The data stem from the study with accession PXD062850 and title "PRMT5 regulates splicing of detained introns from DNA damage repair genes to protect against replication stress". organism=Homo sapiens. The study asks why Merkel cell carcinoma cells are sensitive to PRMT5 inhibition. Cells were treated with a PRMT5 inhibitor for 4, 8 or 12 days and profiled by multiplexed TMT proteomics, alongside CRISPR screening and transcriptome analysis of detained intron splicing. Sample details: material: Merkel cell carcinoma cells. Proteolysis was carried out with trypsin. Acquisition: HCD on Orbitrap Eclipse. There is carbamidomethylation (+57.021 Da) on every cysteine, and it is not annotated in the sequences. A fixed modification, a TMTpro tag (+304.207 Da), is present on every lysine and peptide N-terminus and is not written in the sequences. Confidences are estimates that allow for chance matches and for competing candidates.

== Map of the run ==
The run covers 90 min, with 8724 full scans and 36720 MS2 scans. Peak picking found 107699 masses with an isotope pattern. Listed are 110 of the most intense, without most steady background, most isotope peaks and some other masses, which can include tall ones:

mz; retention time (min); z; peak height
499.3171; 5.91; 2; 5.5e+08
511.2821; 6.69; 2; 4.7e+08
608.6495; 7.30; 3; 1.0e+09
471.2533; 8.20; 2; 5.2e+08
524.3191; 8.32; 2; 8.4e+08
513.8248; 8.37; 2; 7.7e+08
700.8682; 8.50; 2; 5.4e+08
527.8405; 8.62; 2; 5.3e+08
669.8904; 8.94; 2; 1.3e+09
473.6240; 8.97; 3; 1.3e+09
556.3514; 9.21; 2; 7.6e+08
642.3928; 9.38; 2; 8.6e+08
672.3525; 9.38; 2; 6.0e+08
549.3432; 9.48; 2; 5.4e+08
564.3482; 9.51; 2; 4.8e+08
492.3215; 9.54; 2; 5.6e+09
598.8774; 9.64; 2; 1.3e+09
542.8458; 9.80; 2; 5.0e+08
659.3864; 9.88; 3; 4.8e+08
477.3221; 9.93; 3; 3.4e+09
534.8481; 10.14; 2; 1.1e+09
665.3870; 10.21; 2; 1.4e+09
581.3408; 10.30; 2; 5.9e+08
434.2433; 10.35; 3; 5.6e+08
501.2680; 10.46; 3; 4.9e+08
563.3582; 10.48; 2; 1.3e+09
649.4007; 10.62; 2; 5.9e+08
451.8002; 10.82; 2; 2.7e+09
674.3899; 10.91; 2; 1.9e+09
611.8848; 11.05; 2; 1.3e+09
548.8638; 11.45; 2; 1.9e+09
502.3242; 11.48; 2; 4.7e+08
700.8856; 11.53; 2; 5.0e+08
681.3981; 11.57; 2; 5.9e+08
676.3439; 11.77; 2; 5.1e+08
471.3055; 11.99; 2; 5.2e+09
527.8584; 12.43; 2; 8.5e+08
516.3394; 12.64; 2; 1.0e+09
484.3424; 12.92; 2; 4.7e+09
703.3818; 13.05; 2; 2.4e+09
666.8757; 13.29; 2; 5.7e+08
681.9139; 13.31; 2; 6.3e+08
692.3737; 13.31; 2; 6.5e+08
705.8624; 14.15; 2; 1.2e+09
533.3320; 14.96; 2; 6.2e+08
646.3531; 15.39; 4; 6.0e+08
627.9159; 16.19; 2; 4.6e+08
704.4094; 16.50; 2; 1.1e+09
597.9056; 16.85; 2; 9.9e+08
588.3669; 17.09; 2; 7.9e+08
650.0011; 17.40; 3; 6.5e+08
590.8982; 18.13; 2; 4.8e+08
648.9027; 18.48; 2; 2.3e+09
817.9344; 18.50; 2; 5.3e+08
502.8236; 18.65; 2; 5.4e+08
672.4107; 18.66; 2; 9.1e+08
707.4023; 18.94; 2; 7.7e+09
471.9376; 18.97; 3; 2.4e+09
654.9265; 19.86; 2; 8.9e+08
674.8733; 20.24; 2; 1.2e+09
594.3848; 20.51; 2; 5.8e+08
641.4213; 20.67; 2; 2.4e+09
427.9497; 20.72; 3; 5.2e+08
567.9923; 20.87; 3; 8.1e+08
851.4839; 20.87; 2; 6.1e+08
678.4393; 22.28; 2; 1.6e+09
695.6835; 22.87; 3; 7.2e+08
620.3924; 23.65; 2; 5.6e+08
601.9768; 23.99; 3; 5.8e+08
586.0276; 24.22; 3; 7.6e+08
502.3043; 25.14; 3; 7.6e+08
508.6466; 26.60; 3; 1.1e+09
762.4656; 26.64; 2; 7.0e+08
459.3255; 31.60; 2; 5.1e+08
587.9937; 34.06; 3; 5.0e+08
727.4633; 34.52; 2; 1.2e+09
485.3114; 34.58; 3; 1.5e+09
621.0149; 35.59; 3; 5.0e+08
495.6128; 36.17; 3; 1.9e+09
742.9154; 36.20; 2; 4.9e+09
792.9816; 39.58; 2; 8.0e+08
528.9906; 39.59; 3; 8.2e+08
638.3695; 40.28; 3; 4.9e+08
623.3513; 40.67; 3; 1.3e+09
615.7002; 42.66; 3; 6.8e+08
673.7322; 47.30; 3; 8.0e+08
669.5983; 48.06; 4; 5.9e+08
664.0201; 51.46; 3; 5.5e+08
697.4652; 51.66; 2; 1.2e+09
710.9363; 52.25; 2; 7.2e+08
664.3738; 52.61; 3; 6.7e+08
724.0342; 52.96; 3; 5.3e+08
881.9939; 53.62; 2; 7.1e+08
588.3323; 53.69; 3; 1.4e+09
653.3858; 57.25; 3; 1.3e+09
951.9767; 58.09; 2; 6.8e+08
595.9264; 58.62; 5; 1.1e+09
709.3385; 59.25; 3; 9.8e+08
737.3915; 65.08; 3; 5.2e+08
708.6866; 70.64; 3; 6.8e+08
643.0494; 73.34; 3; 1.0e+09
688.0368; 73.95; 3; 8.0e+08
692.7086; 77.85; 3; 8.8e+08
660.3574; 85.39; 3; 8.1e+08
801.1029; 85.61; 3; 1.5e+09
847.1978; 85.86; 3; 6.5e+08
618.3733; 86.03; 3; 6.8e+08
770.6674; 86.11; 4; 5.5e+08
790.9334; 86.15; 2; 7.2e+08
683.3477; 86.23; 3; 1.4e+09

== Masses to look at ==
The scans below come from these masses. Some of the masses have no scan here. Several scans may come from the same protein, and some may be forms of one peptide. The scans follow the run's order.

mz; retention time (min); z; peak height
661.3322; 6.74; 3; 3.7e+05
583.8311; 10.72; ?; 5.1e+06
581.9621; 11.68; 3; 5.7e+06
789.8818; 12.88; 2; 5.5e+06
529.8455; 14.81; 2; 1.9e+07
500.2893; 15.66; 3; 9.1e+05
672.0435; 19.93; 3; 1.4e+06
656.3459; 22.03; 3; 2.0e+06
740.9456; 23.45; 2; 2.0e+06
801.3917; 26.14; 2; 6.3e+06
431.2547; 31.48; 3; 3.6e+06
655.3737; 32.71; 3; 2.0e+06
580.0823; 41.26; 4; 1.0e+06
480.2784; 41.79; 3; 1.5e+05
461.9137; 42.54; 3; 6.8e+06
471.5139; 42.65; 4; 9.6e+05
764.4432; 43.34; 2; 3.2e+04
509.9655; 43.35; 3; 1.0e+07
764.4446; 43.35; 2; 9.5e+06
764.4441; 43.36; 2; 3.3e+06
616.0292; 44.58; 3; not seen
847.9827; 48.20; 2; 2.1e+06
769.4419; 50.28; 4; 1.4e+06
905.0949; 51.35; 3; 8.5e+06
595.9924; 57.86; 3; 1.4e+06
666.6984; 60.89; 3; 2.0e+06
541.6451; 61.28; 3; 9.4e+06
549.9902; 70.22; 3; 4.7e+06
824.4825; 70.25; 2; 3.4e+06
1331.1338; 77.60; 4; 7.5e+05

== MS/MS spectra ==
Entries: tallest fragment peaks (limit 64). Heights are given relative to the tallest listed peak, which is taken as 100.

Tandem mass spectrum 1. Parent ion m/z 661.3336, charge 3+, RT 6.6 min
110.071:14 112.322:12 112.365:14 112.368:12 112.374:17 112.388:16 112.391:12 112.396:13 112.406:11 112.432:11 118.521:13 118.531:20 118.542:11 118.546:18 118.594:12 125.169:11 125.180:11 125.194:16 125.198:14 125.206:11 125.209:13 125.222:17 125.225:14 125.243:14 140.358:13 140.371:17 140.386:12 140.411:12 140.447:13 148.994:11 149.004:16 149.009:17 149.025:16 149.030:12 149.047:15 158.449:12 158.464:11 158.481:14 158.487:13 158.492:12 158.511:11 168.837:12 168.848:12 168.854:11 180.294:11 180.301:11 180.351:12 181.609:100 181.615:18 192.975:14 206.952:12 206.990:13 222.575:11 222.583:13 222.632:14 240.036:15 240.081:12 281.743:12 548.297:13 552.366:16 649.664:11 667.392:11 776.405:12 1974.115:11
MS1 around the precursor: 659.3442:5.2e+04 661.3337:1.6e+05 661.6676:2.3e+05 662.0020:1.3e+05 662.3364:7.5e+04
Leading candidate: ENVEQCHNDTK (0.90)
Ions assigned: y2 = 552.366, imm H = 110.071, b2 = 548.297, b4 = 776.405, y3 = 667.392

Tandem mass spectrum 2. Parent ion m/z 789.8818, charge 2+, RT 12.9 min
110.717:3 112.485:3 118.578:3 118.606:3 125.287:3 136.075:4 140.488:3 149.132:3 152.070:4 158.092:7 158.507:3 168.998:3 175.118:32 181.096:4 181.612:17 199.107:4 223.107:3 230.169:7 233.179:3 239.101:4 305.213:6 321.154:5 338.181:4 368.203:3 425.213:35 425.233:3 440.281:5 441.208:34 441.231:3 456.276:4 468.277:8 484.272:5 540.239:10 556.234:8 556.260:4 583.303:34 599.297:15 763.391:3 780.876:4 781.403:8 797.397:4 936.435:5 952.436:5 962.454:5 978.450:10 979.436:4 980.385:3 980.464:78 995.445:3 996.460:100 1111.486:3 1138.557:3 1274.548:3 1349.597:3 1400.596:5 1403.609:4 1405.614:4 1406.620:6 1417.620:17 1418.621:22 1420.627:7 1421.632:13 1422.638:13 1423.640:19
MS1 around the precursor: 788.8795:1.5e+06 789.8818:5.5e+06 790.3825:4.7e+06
Leading candidate: no confident match

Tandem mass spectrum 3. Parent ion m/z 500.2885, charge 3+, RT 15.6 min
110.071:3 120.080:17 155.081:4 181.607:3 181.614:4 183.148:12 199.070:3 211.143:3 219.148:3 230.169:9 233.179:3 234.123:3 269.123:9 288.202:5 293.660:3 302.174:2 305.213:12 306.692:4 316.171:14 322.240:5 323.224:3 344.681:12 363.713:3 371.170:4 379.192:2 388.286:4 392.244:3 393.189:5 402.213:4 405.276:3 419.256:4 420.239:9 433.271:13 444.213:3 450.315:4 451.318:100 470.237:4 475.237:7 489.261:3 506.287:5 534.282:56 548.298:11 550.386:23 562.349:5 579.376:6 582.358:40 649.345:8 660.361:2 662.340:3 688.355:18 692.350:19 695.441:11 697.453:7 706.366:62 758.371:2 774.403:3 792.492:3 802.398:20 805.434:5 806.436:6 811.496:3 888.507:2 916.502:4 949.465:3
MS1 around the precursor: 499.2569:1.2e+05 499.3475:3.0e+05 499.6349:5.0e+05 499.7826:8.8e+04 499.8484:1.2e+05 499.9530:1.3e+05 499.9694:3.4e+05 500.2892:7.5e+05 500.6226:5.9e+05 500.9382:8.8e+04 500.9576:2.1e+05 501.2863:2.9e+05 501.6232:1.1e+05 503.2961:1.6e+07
Leading candidate: DNPGNFVK (0.99)
Ions assigned: y1 = 451.318, b2 = 534.282, y2 = 550.386, b5 = 802.398, b4 = 688.355, imm F = 120.080, cleaved tag = 305.213, b1 = 420.239, internal-NPG = 269.123, y3 = 697.453, a2 = 506.287, internal-PG = 155.081, a5 = 774.403, b6 = 949.465, y4 = 811.496, a1 = 392.244, a4 = 660.361

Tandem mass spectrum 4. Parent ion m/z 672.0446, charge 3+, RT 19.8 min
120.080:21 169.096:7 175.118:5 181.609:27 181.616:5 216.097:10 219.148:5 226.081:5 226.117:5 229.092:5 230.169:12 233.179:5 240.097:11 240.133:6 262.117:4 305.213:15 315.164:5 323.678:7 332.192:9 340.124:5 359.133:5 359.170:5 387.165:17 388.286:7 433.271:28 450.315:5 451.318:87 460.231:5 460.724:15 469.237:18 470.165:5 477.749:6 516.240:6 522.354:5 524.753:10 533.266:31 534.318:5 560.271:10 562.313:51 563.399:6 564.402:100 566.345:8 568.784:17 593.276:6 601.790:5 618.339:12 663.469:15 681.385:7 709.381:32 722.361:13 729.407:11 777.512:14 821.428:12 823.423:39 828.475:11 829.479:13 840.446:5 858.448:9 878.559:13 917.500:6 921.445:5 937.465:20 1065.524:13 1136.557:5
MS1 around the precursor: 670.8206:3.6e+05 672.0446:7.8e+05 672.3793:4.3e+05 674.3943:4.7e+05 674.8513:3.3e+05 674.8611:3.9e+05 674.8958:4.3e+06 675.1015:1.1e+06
Leading candidate: QEFNNQATNVIK (0.99)
Ions assigned: y2 = 564.402, y1 = 451.318, b2 = 562.313, b4 = 823.423, b3 = 709.381, b1 = 433.271, imm F = 120.080, b5 = 937.465, y3 = 663.469, cleaved tag = 305.213, y4 = 777.512, y5 = 878.559, b6 = 1065.524, internal-TN = 216.097, a3 = 681.385, internal-TNV = 315.164, internal-NN = 229.092, a2 = 534.318, b7 = 1136.557, internal-FN = 262.117

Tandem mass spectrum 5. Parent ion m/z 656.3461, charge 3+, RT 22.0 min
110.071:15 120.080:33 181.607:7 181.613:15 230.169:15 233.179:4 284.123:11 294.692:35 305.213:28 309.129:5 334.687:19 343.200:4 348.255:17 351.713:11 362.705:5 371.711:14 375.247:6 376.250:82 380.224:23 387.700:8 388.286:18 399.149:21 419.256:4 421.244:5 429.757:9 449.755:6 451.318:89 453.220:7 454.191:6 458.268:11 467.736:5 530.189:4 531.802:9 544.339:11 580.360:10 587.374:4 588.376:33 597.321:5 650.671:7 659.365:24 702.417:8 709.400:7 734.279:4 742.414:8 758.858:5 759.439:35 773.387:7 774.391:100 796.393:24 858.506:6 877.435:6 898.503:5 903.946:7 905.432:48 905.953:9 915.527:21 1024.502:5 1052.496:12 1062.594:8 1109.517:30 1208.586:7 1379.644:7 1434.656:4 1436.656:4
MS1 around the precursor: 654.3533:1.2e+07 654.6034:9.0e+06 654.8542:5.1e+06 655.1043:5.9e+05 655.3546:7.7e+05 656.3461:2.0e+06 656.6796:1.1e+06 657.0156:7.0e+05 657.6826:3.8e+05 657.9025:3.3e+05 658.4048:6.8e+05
Leading candidate: APADDMFGVGNHK (0.99)
Ions assigned: b5 = 774.391, y1 = 451.318, b1 = 376.250, b6 = 905.432, y4 = 759.439, y2++ = 294.692, y2 = 588.376, imm F = 120.080, b8 = 1109.517, cleaved tag = 305.213, y12++ = 796.393, b4 = 659.365, y4++ = 380.224, y6 = 915.527, internal-PADD = 399.149, a1 = 348.255, imm H = 110.071, y4-NH3++ = 371.711, b7 = 1052.496, y6++ = 458.268, internal-PAD = 284.123, b3 = 544.339, y3++ = 351.713, y5++ = 429.757, y7++ = 531.802, y7 = 1062.594, y4-NH3 = 742.414, y3 = 702.417, p-NH3+++ = 650.671, b9 = 1208.586, b11 = 1379.644, y6-NH3++ = 449.755, y5 = 858.506, a6 = 877.435, a7 = 1024.502, y8++ = 597.321, internal-GNH = 309.129, y5-NH3++ = 421.244, y6-NH3 = 898.503, b12++ = 758.858, internal-PADDM = 530.189, y3-NH3++ = 343.200

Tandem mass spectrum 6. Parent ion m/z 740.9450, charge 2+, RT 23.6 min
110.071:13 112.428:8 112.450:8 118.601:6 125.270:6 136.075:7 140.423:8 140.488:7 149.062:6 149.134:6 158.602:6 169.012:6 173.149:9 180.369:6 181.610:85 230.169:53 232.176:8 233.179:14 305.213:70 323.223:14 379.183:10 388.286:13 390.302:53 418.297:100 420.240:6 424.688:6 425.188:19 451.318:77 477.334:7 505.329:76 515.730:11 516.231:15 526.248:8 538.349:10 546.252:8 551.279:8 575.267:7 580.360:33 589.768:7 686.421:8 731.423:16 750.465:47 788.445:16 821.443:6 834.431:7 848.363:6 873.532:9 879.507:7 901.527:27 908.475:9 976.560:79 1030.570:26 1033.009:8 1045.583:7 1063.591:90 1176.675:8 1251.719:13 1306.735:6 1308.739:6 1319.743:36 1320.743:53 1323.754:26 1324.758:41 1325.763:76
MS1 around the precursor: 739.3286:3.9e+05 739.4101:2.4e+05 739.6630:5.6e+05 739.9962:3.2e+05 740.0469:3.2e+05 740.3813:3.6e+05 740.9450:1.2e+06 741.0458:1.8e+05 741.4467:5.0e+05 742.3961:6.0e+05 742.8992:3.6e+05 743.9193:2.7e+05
Leading candidate: ISPEGLEK (0.99)
Ions assigned: b1 = 418.297, y7 = 1063.591, y6 = 976.560, y1 = 451.318, b2 = 505.329, cleaved tag = 305.213, a1 = 390.302, y4 = 750.465, y2 = 580.360, b6 = 901.527, b7 = 1030.570, b4 = 731.423, b5 = 788.445, a6 = 873.532, internal-PEGLE = 526.248, y5 = 879.507, y7-H2O = 1045.583, a2 = 477.334

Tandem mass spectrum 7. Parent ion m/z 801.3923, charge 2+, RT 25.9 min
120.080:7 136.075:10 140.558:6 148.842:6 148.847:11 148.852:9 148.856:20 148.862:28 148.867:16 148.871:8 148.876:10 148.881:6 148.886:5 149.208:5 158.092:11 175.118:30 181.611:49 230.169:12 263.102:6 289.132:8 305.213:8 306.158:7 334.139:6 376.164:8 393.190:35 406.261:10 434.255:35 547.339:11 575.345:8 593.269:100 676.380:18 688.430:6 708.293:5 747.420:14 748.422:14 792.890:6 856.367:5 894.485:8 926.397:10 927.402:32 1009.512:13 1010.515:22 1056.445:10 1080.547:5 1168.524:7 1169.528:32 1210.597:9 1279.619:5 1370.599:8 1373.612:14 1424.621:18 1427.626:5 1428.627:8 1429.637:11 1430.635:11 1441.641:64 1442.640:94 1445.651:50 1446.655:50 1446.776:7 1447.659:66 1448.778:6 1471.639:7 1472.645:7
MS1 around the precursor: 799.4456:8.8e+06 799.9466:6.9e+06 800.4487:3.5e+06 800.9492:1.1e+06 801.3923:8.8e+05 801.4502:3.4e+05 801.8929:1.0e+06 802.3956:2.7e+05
Leading candidate: EIEAFDAESMR (0.99)
Ions assigned: y5 = 593.269, y3 = 393.190, b1 = 434.255, y1 = 175.118, b3 = 676.380, b4 = 747.420, b6 = 1009.512, b2 = 547.339, y1-NH3 = 158.092, y8 = 926.397, a1 = 406.261, y2-NH3 = 289.132, b5 = 894.485, cleaved tag = 305.213, y3-NH3 = 376.164, y10 = 1168.524, y2 = 306.158, imm F = 120.080, internal-AFD = 334.139, y6 = 708.293, b7 = 1080.547

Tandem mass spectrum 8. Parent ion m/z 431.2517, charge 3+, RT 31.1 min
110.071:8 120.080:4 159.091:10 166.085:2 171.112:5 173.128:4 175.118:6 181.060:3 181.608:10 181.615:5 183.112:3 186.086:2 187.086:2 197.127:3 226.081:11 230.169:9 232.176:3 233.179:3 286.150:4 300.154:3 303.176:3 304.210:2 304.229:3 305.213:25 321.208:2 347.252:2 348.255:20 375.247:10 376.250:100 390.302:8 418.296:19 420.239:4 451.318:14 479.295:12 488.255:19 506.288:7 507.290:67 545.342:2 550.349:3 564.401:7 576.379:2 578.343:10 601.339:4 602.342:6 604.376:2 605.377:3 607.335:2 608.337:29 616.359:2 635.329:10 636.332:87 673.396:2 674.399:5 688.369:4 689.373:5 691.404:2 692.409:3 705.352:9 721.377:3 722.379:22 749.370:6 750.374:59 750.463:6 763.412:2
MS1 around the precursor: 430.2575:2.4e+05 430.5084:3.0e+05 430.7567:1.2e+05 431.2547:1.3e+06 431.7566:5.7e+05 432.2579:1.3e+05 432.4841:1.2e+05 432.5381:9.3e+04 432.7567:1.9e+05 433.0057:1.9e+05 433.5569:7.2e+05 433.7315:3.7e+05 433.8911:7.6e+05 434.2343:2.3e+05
Leading candidate: LWSLGQQR (0.90)
Ions assigned: cleaved tag = 305.213, y4 = 488.255, b1 = 418.296, imm W = 159.091, a1 = 390.302, y1 = 175.118, y6 = 688.369, y5 = 601.339, y2-NH3 = 286.150, y2 = 303.176, b3-H2O = 673.396, b3 = 691.404, b2 = 604.376, a2 = 576.379

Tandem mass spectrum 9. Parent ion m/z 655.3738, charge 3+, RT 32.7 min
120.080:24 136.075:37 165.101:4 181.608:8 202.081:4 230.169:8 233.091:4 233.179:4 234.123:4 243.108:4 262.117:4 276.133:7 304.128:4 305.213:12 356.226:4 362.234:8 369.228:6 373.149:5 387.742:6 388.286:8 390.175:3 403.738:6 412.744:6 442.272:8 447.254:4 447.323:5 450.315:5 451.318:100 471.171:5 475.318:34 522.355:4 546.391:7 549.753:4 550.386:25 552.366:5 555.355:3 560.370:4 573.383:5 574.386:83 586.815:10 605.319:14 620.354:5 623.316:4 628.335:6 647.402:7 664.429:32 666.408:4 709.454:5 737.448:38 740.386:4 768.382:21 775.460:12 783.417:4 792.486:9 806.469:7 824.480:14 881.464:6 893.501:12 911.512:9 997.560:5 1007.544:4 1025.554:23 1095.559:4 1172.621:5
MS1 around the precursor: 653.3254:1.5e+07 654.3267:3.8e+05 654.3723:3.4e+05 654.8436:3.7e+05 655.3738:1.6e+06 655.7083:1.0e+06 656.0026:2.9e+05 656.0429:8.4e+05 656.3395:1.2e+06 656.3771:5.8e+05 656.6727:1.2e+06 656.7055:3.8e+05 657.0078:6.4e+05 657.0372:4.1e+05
Leading candidate: GLVYSSNFQNVK (0.99)
Ions assigned: y1 = 451.318, b3 = 574.386, b4 = 737.448, imm Y = 136.075, b2 = 475.318, y3 = 664.429, y2 = 550.386, imm F = 120.080, b7 = 1025.554, b5 = 824.480, y4-NH3 = 775.460, b6-H2O = 893.501, cleaved tag = 305.213, b6 = 911.512, y4 = 792.486, b1 = 362.234, b5-H2O = 806.469, a3 = 546.391, internal-FQ = 276.133, y3-NH3 = 647.402, b8 = 1172.621, a7 = 997.560, a4 = 709.454, a2 = 447.323, b7-H2O = 1007.544, internal-QN = 243.108, internal-NF-CO = 234.123, internal-NF = 262.117, internal-SN = 202.081, internal-NFQ = 390.175

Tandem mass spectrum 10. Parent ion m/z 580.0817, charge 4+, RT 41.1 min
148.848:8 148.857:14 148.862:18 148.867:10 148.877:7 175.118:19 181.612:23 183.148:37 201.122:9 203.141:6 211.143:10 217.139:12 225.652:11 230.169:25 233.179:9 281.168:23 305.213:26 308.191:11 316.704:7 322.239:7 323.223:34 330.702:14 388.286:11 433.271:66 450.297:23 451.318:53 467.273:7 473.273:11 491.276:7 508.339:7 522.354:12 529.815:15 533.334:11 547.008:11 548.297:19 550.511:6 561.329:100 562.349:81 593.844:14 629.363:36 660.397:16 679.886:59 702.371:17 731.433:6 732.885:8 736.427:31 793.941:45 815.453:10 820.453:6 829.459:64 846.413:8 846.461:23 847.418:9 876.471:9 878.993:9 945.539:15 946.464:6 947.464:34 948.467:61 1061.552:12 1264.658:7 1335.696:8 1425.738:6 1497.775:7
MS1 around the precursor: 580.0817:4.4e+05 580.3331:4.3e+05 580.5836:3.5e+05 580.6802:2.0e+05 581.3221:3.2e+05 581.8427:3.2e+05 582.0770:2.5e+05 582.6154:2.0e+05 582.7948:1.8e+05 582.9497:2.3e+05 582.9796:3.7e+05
Leading candidate: no peptide assigned

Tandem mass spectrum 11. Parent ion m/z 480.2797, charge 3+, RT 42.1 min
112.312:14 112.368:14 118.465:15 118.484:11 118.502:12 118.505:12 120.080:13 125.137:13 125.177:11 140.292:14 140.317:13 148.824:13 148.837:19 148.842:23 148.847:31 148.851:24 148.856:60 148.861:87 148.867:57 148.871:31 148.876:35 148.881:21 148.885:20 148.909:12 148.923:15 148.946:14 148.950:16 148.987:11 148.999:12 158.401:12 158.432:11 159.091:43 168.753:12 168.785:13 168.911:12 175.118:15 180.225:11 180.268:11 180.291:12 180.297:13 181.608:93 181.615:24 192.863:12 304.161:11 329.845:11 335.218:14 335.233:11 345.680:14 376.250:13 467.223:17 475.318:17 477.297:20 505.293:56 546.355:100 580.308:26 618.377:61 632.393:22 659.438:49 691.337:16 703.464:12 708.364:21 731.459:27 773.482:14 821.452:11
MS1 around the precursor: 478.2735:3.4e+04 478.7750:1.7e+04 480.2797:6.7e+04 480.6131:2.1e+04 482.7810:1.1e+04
Leading candidate: AELLQLYER (0.99)
Ions assigned: b3 = 618.377, b2 = 505.293, b4 = 731.459, y4 = 580.308, y5 = 708.364, a2 = 477.297, y3 = 467.223, y5-NH3 = 691.337, y1 = 175.118, y5-H2O++ = 345.680, b1 = 376.250, a4 = 703.464, y2 = 304.161, y6 = 821.452

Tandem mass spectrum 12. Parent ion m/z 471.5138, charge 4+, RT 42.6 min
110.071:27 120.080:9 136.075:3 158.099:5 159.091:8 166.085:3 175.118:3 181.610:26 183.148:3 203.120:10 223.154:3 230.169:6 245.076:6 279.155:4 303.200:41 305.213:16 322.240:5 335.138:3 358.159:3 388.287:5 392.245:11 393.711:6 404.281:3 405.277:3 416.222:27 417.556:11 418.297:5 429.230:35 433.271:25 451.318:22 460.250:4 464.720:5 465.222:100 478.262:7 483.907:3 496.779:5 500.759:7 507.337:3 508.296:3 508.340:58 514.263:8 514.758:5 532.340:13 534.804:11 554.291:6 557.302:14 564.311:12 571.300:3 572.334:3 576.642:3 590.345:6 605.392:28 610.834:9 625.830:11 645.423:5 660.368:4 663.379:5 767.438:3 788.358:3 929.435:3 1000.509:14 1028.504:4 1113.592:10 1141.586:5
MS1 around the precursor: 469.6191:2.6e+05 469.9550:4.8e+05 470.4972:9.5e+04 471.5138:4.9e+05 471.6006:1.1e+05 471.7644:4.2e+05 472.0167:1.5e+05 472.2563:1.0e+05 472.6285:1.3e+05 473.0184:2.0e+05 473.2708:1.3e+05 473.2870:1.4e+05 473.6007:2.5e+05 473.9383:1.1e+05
Leading candidate: QMVIDVLHPGK with a calcium ion in place of two protons (+37.947 Da) (unlocalised) (0.90)
Ions assigned: y2 = 508.340, y3++ = 303.200, y3 = 605.392, imm H = 110.071, b1 = 433.271, y1 = 451.318, cleaved tag = 305.213, a6 = 1000.509, b2 = 564.311, a7 = 1113.592, y8++ = 610.834, y7++ = 554.291, b7 = 1141.586, b3 = 663.379, b6 = 1028.504, y9++ = 660.368, a1 = 405.277, b5 = 929.435

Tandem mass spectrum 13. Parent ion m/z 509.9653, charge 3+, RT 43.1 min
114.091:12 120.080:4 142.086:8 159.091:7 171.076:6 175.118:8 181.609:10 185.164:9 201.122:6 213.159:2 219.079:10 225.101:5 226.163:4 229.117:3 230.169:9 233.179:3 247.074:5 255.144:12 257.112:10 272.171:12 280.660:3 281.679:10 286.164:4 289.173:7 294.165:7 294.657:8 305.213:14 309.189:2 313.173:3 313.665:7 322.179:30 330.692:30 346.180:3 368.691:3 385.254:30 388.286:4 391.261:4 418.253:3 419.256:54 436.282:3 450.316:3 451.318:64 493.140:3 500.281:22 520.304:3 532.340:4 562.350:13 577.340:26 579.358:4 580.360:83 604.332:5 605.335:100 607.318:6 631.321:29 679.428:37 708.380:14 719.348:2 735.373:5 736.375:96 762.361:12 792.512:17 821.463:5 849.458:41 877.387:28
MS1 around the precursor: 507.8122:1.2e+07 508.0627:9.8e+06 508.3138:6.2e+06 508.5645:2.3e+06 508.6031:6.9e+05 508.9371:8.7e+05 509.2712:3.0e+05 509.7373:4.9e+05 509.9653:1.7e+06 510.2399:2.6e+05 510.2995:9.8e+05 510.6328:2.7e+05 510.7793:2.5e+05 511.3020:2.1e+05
Leading candidate: NWMLVEK (0.99)
Ions assigned: b2 = 605.335, b3 = 736.375, y2 = 580.360, y1 = 451.318, b1 = 419.256, b4 = 849.458, y3 = 679.428, a2 = 577.340, y4 = 792.512, cleaved tag = 305.213, a3 = 708.380, y2-H2O = 562.350, y2-H2O++ = 281.679, internal-LV-CO = 185.164, imm W = 159.091, internal-VE-CO = 201.122, a4 = 821.463, y1++ = 226.163, a1 = 391.261, internal-VE = 229.117, internal-LV = 213.159, b3-NH3 = 719.348

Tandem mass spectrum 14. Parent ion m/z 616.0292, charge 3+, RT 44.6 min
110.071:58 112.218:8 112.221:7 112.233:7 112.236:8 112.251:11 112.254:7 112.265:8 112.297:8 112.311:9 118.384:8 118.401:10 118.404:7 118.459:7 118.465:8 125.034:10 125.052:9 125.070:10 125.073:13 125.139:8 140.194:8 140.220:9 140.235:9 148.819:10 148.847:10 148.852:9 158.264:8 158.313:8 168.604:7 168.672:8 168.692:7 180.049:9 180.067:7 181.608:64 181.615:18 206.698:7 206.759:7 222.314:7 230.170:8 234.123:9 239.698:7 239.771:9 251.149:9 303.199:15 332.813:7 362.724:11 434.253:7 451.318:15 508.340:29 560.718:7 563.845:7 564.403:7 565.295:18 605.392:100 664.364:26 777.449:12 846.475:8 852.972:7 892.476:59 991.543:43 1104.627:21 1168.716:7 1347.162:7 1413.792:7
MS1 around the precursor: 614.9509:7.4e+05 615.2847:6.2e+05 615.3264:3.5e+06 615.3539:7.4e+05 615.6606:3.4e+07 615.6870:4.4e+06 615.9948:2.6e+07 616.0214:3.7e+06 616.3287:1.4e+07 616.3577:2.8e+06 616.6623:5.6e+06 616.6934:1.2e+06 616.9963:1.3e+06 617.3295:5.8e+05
Compared with scan 12, the neutral mass is about 36.96 Da lighter. Recurring here: scan 12's y1, y2, y3 and y3++. Moved by the same mass: that scan's b5 to 892.476, b6 to 991.543, b7 to 1104.627.
Leading candidate: Q[Deamidated]MVIDVLHPGK (0.99)
Ions assigned: y3 = 605.392, b5 = 892.476, imm H = 110.071, b6 = 991.543, y2 = 508.340, b3 = 664.364, b7 = 1104.627, b2 = 565.295, y1 = 451.318, y3++ = 303.199, b4 = 777.449, internal-LH = 251.149, b1 = 434.253

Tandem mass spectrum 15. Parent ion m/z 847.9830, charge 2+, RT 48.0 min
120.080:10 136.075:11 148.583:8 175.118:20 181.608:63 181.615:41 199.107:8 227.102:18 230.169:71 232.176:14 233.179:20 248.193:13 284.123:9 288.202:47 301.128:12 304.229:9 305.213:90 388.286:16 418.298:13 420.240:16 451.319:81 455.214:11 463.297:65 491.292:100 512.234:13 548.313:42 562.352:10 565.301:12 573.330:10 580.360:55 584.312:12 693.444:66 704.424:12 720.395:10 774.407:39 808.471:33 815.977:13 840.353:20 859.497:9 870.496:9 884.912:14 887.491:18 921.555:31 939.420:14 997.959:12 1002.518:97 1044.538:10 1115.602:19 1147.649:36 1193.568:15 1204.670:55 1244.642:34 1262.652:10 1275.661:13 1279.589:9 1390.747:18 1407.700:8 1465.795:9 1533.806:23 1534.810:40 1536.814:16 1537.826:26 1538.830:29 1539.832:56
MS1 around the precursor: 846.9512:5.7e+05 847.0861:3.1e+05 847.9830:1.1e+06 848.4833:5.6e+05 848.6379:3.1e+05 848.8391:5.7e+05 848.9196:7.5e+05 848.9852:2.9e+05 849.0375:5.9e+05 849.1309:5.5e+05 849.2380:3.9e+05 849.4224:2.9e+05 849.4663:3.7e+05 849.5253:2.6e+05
Leading candidate: WGPELDIEK (0.99)
Ions assigned: b1 = 491.292, b6 = 1002.518, cleaved tag = 305.213, y1 = 451.319, y3 = 693.444, a1 = 463.297, y8 = 1204.670, y2 = 580.360, b2 = 548.313, b4 = 774.407, y7 = 1147.649, b8 = 1244.642, y4 = 808.471, y5 = 921.555, b7 = 1115.602, b5 = 887.491, internal-PE = 227.102, internal-PELD = 455.214, y2-H2O = 562.352, a5 = 859.497, internal-GPE = 284.123, internal-PE-CO = 199.107

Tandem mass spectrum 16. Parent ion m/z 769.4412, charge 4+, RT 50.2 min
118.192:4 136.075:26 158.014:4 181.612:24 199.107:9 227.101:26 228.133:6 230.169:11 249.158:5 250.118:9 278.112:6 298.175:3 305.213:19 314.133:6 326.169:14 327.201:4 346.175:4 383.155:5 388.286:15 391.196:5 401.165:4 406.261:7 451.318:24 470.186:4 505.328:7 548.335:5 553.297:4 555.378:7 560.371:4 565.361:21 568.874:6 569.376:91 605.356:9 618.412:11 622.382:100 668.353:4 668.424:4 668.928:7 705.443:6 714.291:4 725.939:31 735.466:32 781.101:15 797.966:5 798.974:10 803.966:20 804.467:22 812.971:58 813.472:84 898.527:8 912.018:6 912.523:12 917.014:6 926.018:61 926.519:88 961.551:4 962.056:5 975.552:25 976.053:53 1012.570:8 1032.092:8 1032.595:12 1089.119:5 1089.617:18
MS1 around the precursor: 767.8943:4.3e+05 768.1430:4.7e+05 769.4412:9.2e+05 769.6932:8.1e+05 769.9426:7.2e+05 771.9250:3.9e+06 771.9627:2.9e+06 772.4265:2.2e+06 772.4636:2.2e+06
Leading candidate: TVLSKPTDSSPEVINYLGNK (0.99)
Ions assigned: y3 = 622.382, b5++ = 569.376, b12++ M+1 = 926.519, b10++ M+1 = 813.472, b12++ = 926.018, b10++ = 812.971, b13++ M+1 = 976.053, y4 = 735.466, b8++ = 725.939, internal-PE = 227.101, imm Y = 136.075, b13++ = 975.552, y1 = 451.318, b10-H2O++ M+1 = 804.467, y2 = 565.361, b10-H2O++ = 803.966, cleaved tag = 305.213, internal-PEV = 326.169, b14++ M+1 = 1032.595, b3 = 618.412, internal-NY-CO = 250.118, internal-PT = 199.107, y3-NH3 = 605.356, b14++ = 1032.092, y6 = 1012.570, y5 = 898.527, b1 = 406.261, b2 = 505.328, b7++ M+1 = 668.928, internal-PTD = 314.133, internal-NY = 278.112, internal-IN = 228.133, b12-H2O++ = 917.014, b4 = 705.443, y2-NH3 = 548.335, internal-INY = 391.196, b15++ = 1089.119, b7++ = 668.424, b5-H2O++ = 560.371, internal-VIN = 327.201, internal-PEVIN = 553.297, internal-PTDS = 401.165

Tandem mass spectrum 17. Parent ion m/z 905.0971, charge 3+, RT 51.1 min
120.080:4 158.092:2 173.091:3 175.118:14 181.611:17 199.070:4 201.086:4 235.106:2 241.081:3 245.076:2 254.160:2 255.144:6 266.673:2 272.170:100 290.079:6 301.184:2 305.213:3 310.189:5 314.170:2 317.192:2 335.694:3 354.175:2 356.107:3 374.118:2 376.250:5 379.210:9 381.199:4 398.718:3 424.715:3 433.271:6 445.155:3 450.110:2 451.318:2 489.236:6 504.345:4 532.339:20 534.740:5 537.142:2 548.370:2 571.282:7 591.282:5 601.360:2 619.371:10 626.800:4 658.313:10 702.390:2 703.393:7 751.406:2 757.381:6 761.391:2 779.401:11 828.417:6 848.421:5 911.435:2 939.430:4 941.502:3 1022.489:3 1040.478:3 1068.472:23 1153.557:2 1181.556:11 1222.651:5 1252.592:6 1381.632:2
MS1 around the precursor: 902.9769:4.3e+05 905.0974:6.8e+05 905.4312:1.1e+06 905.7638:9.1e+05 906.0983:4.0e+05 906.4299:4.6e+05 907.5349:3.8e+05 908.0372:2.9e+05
Leading candidate: AGVSCCELAEEDFLAVSPSDPR (0.99)
Ions assigned: y2 = 272.170, b7 = 1068.472, b3 = 532.339, y1 = 175.118, b5 = 779.401, b8 = 1181.556, b4 = 619.371, y6 = 658.313, y5 = 571.282, b2 = 433.271, y2-NH3 = 255.144, y8 = 828.417, b9 = 1252.592, y7 = 757.381, internal-CE = 290.079, b1 = 376.250, internal-AE = 201.086, imm F = 120.080, b6 = 939.430, a3 = 504.345, internal-EED-H2O = 356.107, internal-AEED = 445.155, internal-AE-CO = 173.091, y9 = 941.502, cleaved tag = 305.213, a7 = 1040.478, b5-H2O = 761.391, internal-ED = 245.076, internal-EED = 374.118, y2-H2O = 254.160, b4-H2O = 601.360, internal-CCE = 450.110, internal-ELA = 314.170, internal-SCCE = 537.142, a5 = 751.406, a8 = 1153.557, b10 = 1381.632, y1-NH3 = 158.092, a6 = 911.435

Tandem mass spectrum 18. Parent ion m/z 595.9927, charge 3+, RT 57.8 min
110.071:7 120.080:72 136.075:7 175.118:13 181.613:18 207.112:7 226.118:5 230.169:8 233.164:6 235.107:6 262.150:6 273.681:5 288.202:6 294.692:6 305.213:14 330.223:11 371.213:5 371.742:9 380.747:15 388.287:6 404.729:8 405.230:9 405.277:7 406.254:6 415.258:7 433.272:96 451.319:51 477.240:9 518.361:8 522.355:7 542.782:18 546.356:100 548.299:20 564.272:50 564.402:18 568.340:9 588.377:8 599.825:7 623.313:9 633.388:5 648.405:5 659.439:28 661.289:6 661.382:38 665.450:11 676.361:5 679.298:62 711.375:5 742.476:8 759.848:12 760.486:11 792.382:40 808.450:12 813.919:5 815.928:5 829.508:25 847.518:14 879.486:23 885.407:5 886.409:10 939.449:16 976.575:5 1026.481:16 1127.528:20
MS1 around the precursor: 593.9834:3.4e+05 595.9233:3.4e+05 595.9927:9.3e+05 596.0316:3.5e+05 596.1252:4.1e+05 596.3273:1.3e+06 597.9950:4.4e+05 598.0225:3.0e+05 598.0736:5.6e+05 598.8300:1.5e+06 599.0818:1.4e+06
Leading candidate: QLITSFLDSSQSR (0.99)
Ions assigned: b2 = 546.356, b1 = 433.272, imm F = 120.080, y6 = 679.298, y5 = 564.272, y7 = 792.382, b3 = 659.439, b5-H2O = 829.508, y10 = 1127.528, y8 = 939.449, y9 = 1026.481, b5 = 847.518, cleaved tag = 305.213, y1 = 175.118, b4 = 760.486, y4 = 477.240, a2 = 518.361, b4-H2O = 742.476, a1 = 405.277, internal-SF-CO = 207.112, y6-H2O = 661.289, internal-SF = 235.107, y2 = 262.150, b6-H2O = 976.575

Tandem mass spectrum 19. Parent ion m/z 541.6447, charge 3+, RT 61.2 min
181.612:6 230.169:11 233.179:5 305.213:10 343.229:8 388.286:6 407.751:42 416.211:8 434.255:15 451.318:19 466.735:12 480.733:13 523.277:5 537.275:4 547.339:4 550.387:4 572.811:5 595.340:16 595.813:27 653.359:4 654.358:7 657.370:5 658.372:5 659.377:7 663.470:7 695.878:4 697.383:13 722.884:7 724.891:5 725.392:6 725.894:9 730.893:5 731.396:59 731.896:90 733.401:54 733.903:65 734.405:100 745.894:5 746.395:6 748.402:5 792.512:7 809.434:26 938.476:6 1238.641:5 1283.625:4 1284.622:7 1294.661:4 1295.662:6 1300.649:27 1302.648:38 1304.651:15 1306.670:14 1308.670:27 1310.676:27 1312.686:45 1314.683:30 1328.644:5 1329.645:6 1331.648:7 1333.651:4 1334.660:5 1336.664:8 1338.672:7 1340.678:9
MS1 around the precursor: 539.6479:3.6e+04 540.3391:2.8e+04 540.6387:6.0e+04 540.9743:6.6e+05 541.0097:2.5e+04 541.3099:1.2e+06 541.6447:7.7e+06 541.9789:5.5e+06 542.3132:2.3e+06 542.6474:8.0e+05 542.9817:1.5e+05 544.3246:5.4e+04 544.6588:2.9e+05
Leading candidate: ELFDELVK, carrying a sodium ion in place of a proton (+21.982 Da) at an undetermined site (0.40)
Ions assigned: y4++ = 407.751, b4 = 809.434, y1 = 451.318, y7++ = 595.340, b1 = 434.255, cleaved tag = 305.213, y3 = 663.470, y2 = 550.387, b2 = 547.339

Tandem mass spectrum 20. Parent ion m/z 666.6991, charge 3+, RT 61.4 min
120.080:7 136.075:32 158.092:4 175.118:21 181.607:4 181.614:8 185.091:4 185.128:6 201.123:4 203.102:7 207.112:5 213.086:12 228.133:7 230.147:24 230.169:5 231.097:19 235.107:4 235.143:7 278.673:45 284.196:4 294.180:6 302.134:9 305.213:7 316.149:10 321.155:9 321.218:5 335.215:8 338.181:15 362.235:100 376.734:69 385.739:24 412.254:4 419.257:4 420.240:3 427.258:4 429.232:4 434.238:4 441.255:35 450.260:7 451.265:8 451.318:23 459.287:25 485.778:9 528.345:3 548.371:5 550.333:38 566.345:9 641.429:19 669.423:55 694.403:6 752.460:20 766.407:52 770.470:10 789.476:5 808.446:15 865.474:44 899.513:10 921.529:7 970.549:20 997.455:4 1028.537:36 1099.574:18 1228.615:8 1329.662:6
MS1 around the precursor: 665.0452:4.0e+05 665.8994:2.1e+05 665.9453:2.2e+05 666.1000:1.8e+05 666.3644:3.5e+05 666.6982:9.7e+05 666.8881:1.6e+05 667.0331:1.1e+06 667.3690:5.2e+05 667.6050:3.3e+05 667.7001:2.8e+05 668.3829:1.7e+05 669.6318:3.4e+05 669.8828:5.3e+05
Leading candidate: GPPITEAYVTDVLYR (0.99)
Ions assigned: b1 = 362.235, b4 = 669.423, y6 = 766.407, y7 = 865.474, y4 = 550.333, y8 = 1028.537, imm Y = 136.075, b2 = 459.287, y1 = 175.118, b7 = 970.549, b5-H2O = 752.460, internal-TE = 231.097, a4 = 641.429, y9 = 1099.574, y2 = 338.181, internal-TE-H2O = 213.086, b6 = 899.513, internal-VTD = 316.149, b5 = 770.470, y2-NH3 = 321.155, internal-TEA = 302.134, y3 = 451.265, y10 = 1228.615, cleaved tag = 305.213, internal-TE-CO = 203.102, y11 = 1329.662, internal-AY-CO = 207.112, y3-NH3 = 434.238, internal-TDVL = 429.232, internal-VT = 201.123, y1-NH3 = 158.092, internal-AY = 235.107, a3 = 528.345

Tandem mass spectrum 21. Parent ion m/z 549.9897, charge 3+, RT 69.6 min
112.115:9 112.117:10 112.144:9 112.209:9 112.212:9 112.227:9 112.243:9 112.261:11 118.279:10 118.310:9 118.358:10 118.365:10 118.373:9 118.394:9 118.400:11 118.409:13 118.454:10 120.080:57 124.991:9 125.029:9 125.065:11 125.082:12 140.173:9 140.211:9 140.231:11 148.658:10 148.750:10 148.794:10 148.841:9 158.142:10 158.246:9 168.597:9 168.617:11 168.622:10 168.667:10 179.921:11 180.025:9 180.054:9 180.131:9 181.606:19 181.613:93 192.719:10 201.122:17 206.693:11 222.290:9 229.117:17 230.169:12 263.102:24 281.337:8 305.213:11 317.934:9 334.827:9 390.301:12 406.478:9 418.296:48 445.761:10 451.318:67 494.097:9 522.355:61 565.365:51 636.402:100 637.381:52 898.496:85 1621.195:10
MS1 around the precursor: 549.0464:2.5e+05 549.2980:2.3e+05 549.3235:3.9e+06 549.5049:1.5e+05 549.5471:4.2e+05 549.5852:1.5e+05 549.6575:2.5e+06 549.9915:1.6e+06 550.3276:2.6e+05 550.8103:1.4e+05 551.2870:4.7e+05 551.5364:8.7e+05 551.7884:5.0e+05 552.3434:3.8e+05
Leading candidate: IFAFDLDAK (0.99)
Ions assigned: b3 = 636.402, b5 = 898.496, y1 = 451.318, y2 = 522.355, imm F = 120.080, y3 = 637.381, b2 = 565.365, b1 = 418.296, internal-FD = 263.102, internal-DL-CO = 201.122, internal-DL = 229.117, a1 = 390.301, cleaved tag = 305.213

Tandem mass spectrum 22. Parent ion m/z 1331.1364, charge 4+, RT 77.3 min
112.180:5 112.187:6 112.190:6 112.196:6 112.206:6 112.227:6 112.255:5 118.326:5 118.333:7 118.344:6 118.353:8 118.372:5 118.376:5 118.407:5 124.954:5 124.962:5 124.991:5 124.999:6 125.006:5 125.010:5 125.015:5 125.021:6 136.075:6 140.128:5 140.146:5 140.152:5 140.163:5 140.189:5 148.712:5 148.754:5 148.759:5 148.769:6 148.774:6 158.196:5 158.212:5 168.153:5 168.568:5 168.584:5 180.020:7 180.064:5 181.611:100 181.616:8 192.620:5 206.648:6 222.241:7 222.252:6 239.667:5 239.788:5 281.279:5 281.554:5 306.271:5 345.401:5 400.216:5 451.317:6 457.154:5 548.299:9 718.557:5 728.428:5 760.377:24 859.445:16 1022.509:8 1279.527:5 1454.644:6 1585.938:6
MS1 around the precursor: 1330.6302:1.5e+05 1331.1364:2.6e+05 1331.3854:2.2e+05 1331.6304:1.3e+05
Leading candidate: none found

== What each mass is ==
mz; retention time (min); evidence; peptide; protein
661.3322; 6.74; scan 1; ENVEQCHNDTK; ARHGAP21
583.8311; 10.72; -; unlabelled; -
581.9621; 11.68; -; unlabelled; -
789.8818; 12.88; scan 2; unlabelled; -
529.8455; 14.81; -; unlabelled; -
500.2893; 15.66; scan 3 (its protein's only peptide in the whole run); DNPGNFVK; TANK (rests on one peptide)
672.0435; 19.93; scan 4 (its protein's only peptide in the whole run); QEFNNQATNVIK; CEP152 (rests on one peptide)
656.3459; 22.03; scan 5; APADDMFGVGNHK; ARHGAP21
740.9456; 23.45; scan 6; ISPEGLEK; SMG6
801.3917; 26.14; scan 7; EIEAFDAESMR; TAOK2
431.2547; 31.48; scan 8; LWSLGQQR; WDR48
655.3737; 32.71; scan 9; GLVYSSNFQNVK; NSUN5
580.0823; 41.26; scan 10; unlabelled; -
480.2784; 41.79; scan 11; AELLQLYER; SMG6
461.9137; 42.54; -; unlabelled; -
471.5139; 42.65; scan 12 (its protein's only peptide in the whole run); QMVIDVLHPGK with a calcium ion in place of two protons (+37.947 Da); the site is not settled; RPS24 (rests on one peptide)
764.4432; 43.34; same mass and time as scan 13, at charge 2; NWMLVEK; ADK
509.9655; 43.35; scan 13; NWMLVEK; ADK
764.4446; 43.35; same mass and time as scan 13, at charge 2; NWMLVEK; ADK
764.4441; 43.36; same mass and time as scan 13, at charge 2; NWMLVEK; ADK
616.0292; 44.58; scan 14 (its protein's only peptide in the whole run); Q[Deamidated]MVIDVLHPGK; RPS24 (rests on one peptide)
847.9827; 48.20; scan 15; WGPELDIEK; SMG1
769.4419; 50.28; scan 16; TVLSKPTDSSPEVINYLGNK; SMG1
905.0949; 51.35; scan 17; AGVSCCELAEEDFLAVSPSDPR; NSUN5
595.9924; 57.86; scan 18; QLITSFLDSSQSR; RELN
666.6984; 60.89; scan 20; GPPITEAYVTDVLYR; SMG1
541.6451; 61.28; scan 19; ELFDELVK plus a sodium ion in place of a proton (+21.982 Da), site not determined (only a guess); ADK, if the peptide is right
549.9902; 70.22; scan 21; IFAFDLDAK; NSUN5
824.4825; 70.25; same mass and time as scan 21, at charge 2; IFAFDLDAK; NSUN5
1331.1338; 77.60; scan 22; unlabelled; -

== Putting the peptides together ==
- Scans 1 and 5: 2 peptides of Rho GTPase-activating protein 21 (ARHGAP21, Q5T5U3). These scans cover residues 1445-1455 and 1775-1787 of its 1958 residues.
- Scans 6 and 11: 2 peptides of Telomerase-binding protein EST1A (SMG6, Q86US8). These scans cover residues 604-611 and 617-625 of its 1419 residues.
- Scans 9, 17 and 21: 3 peptides of 28S rRNA (cytosine-C(5))-methyltransferase (NSUN5, Q96P11). These scans cover residues 23-34, 254-262 and 274-295 of its 429 residues.
- Scans 15, 16 and 20: 3 peptides of Serine/threonine-protein kinase SMG1 (SMG1, Q96Q15). These scans cover residues 421-435, 1170-1189 and 1479-1487 of its 3661 residues.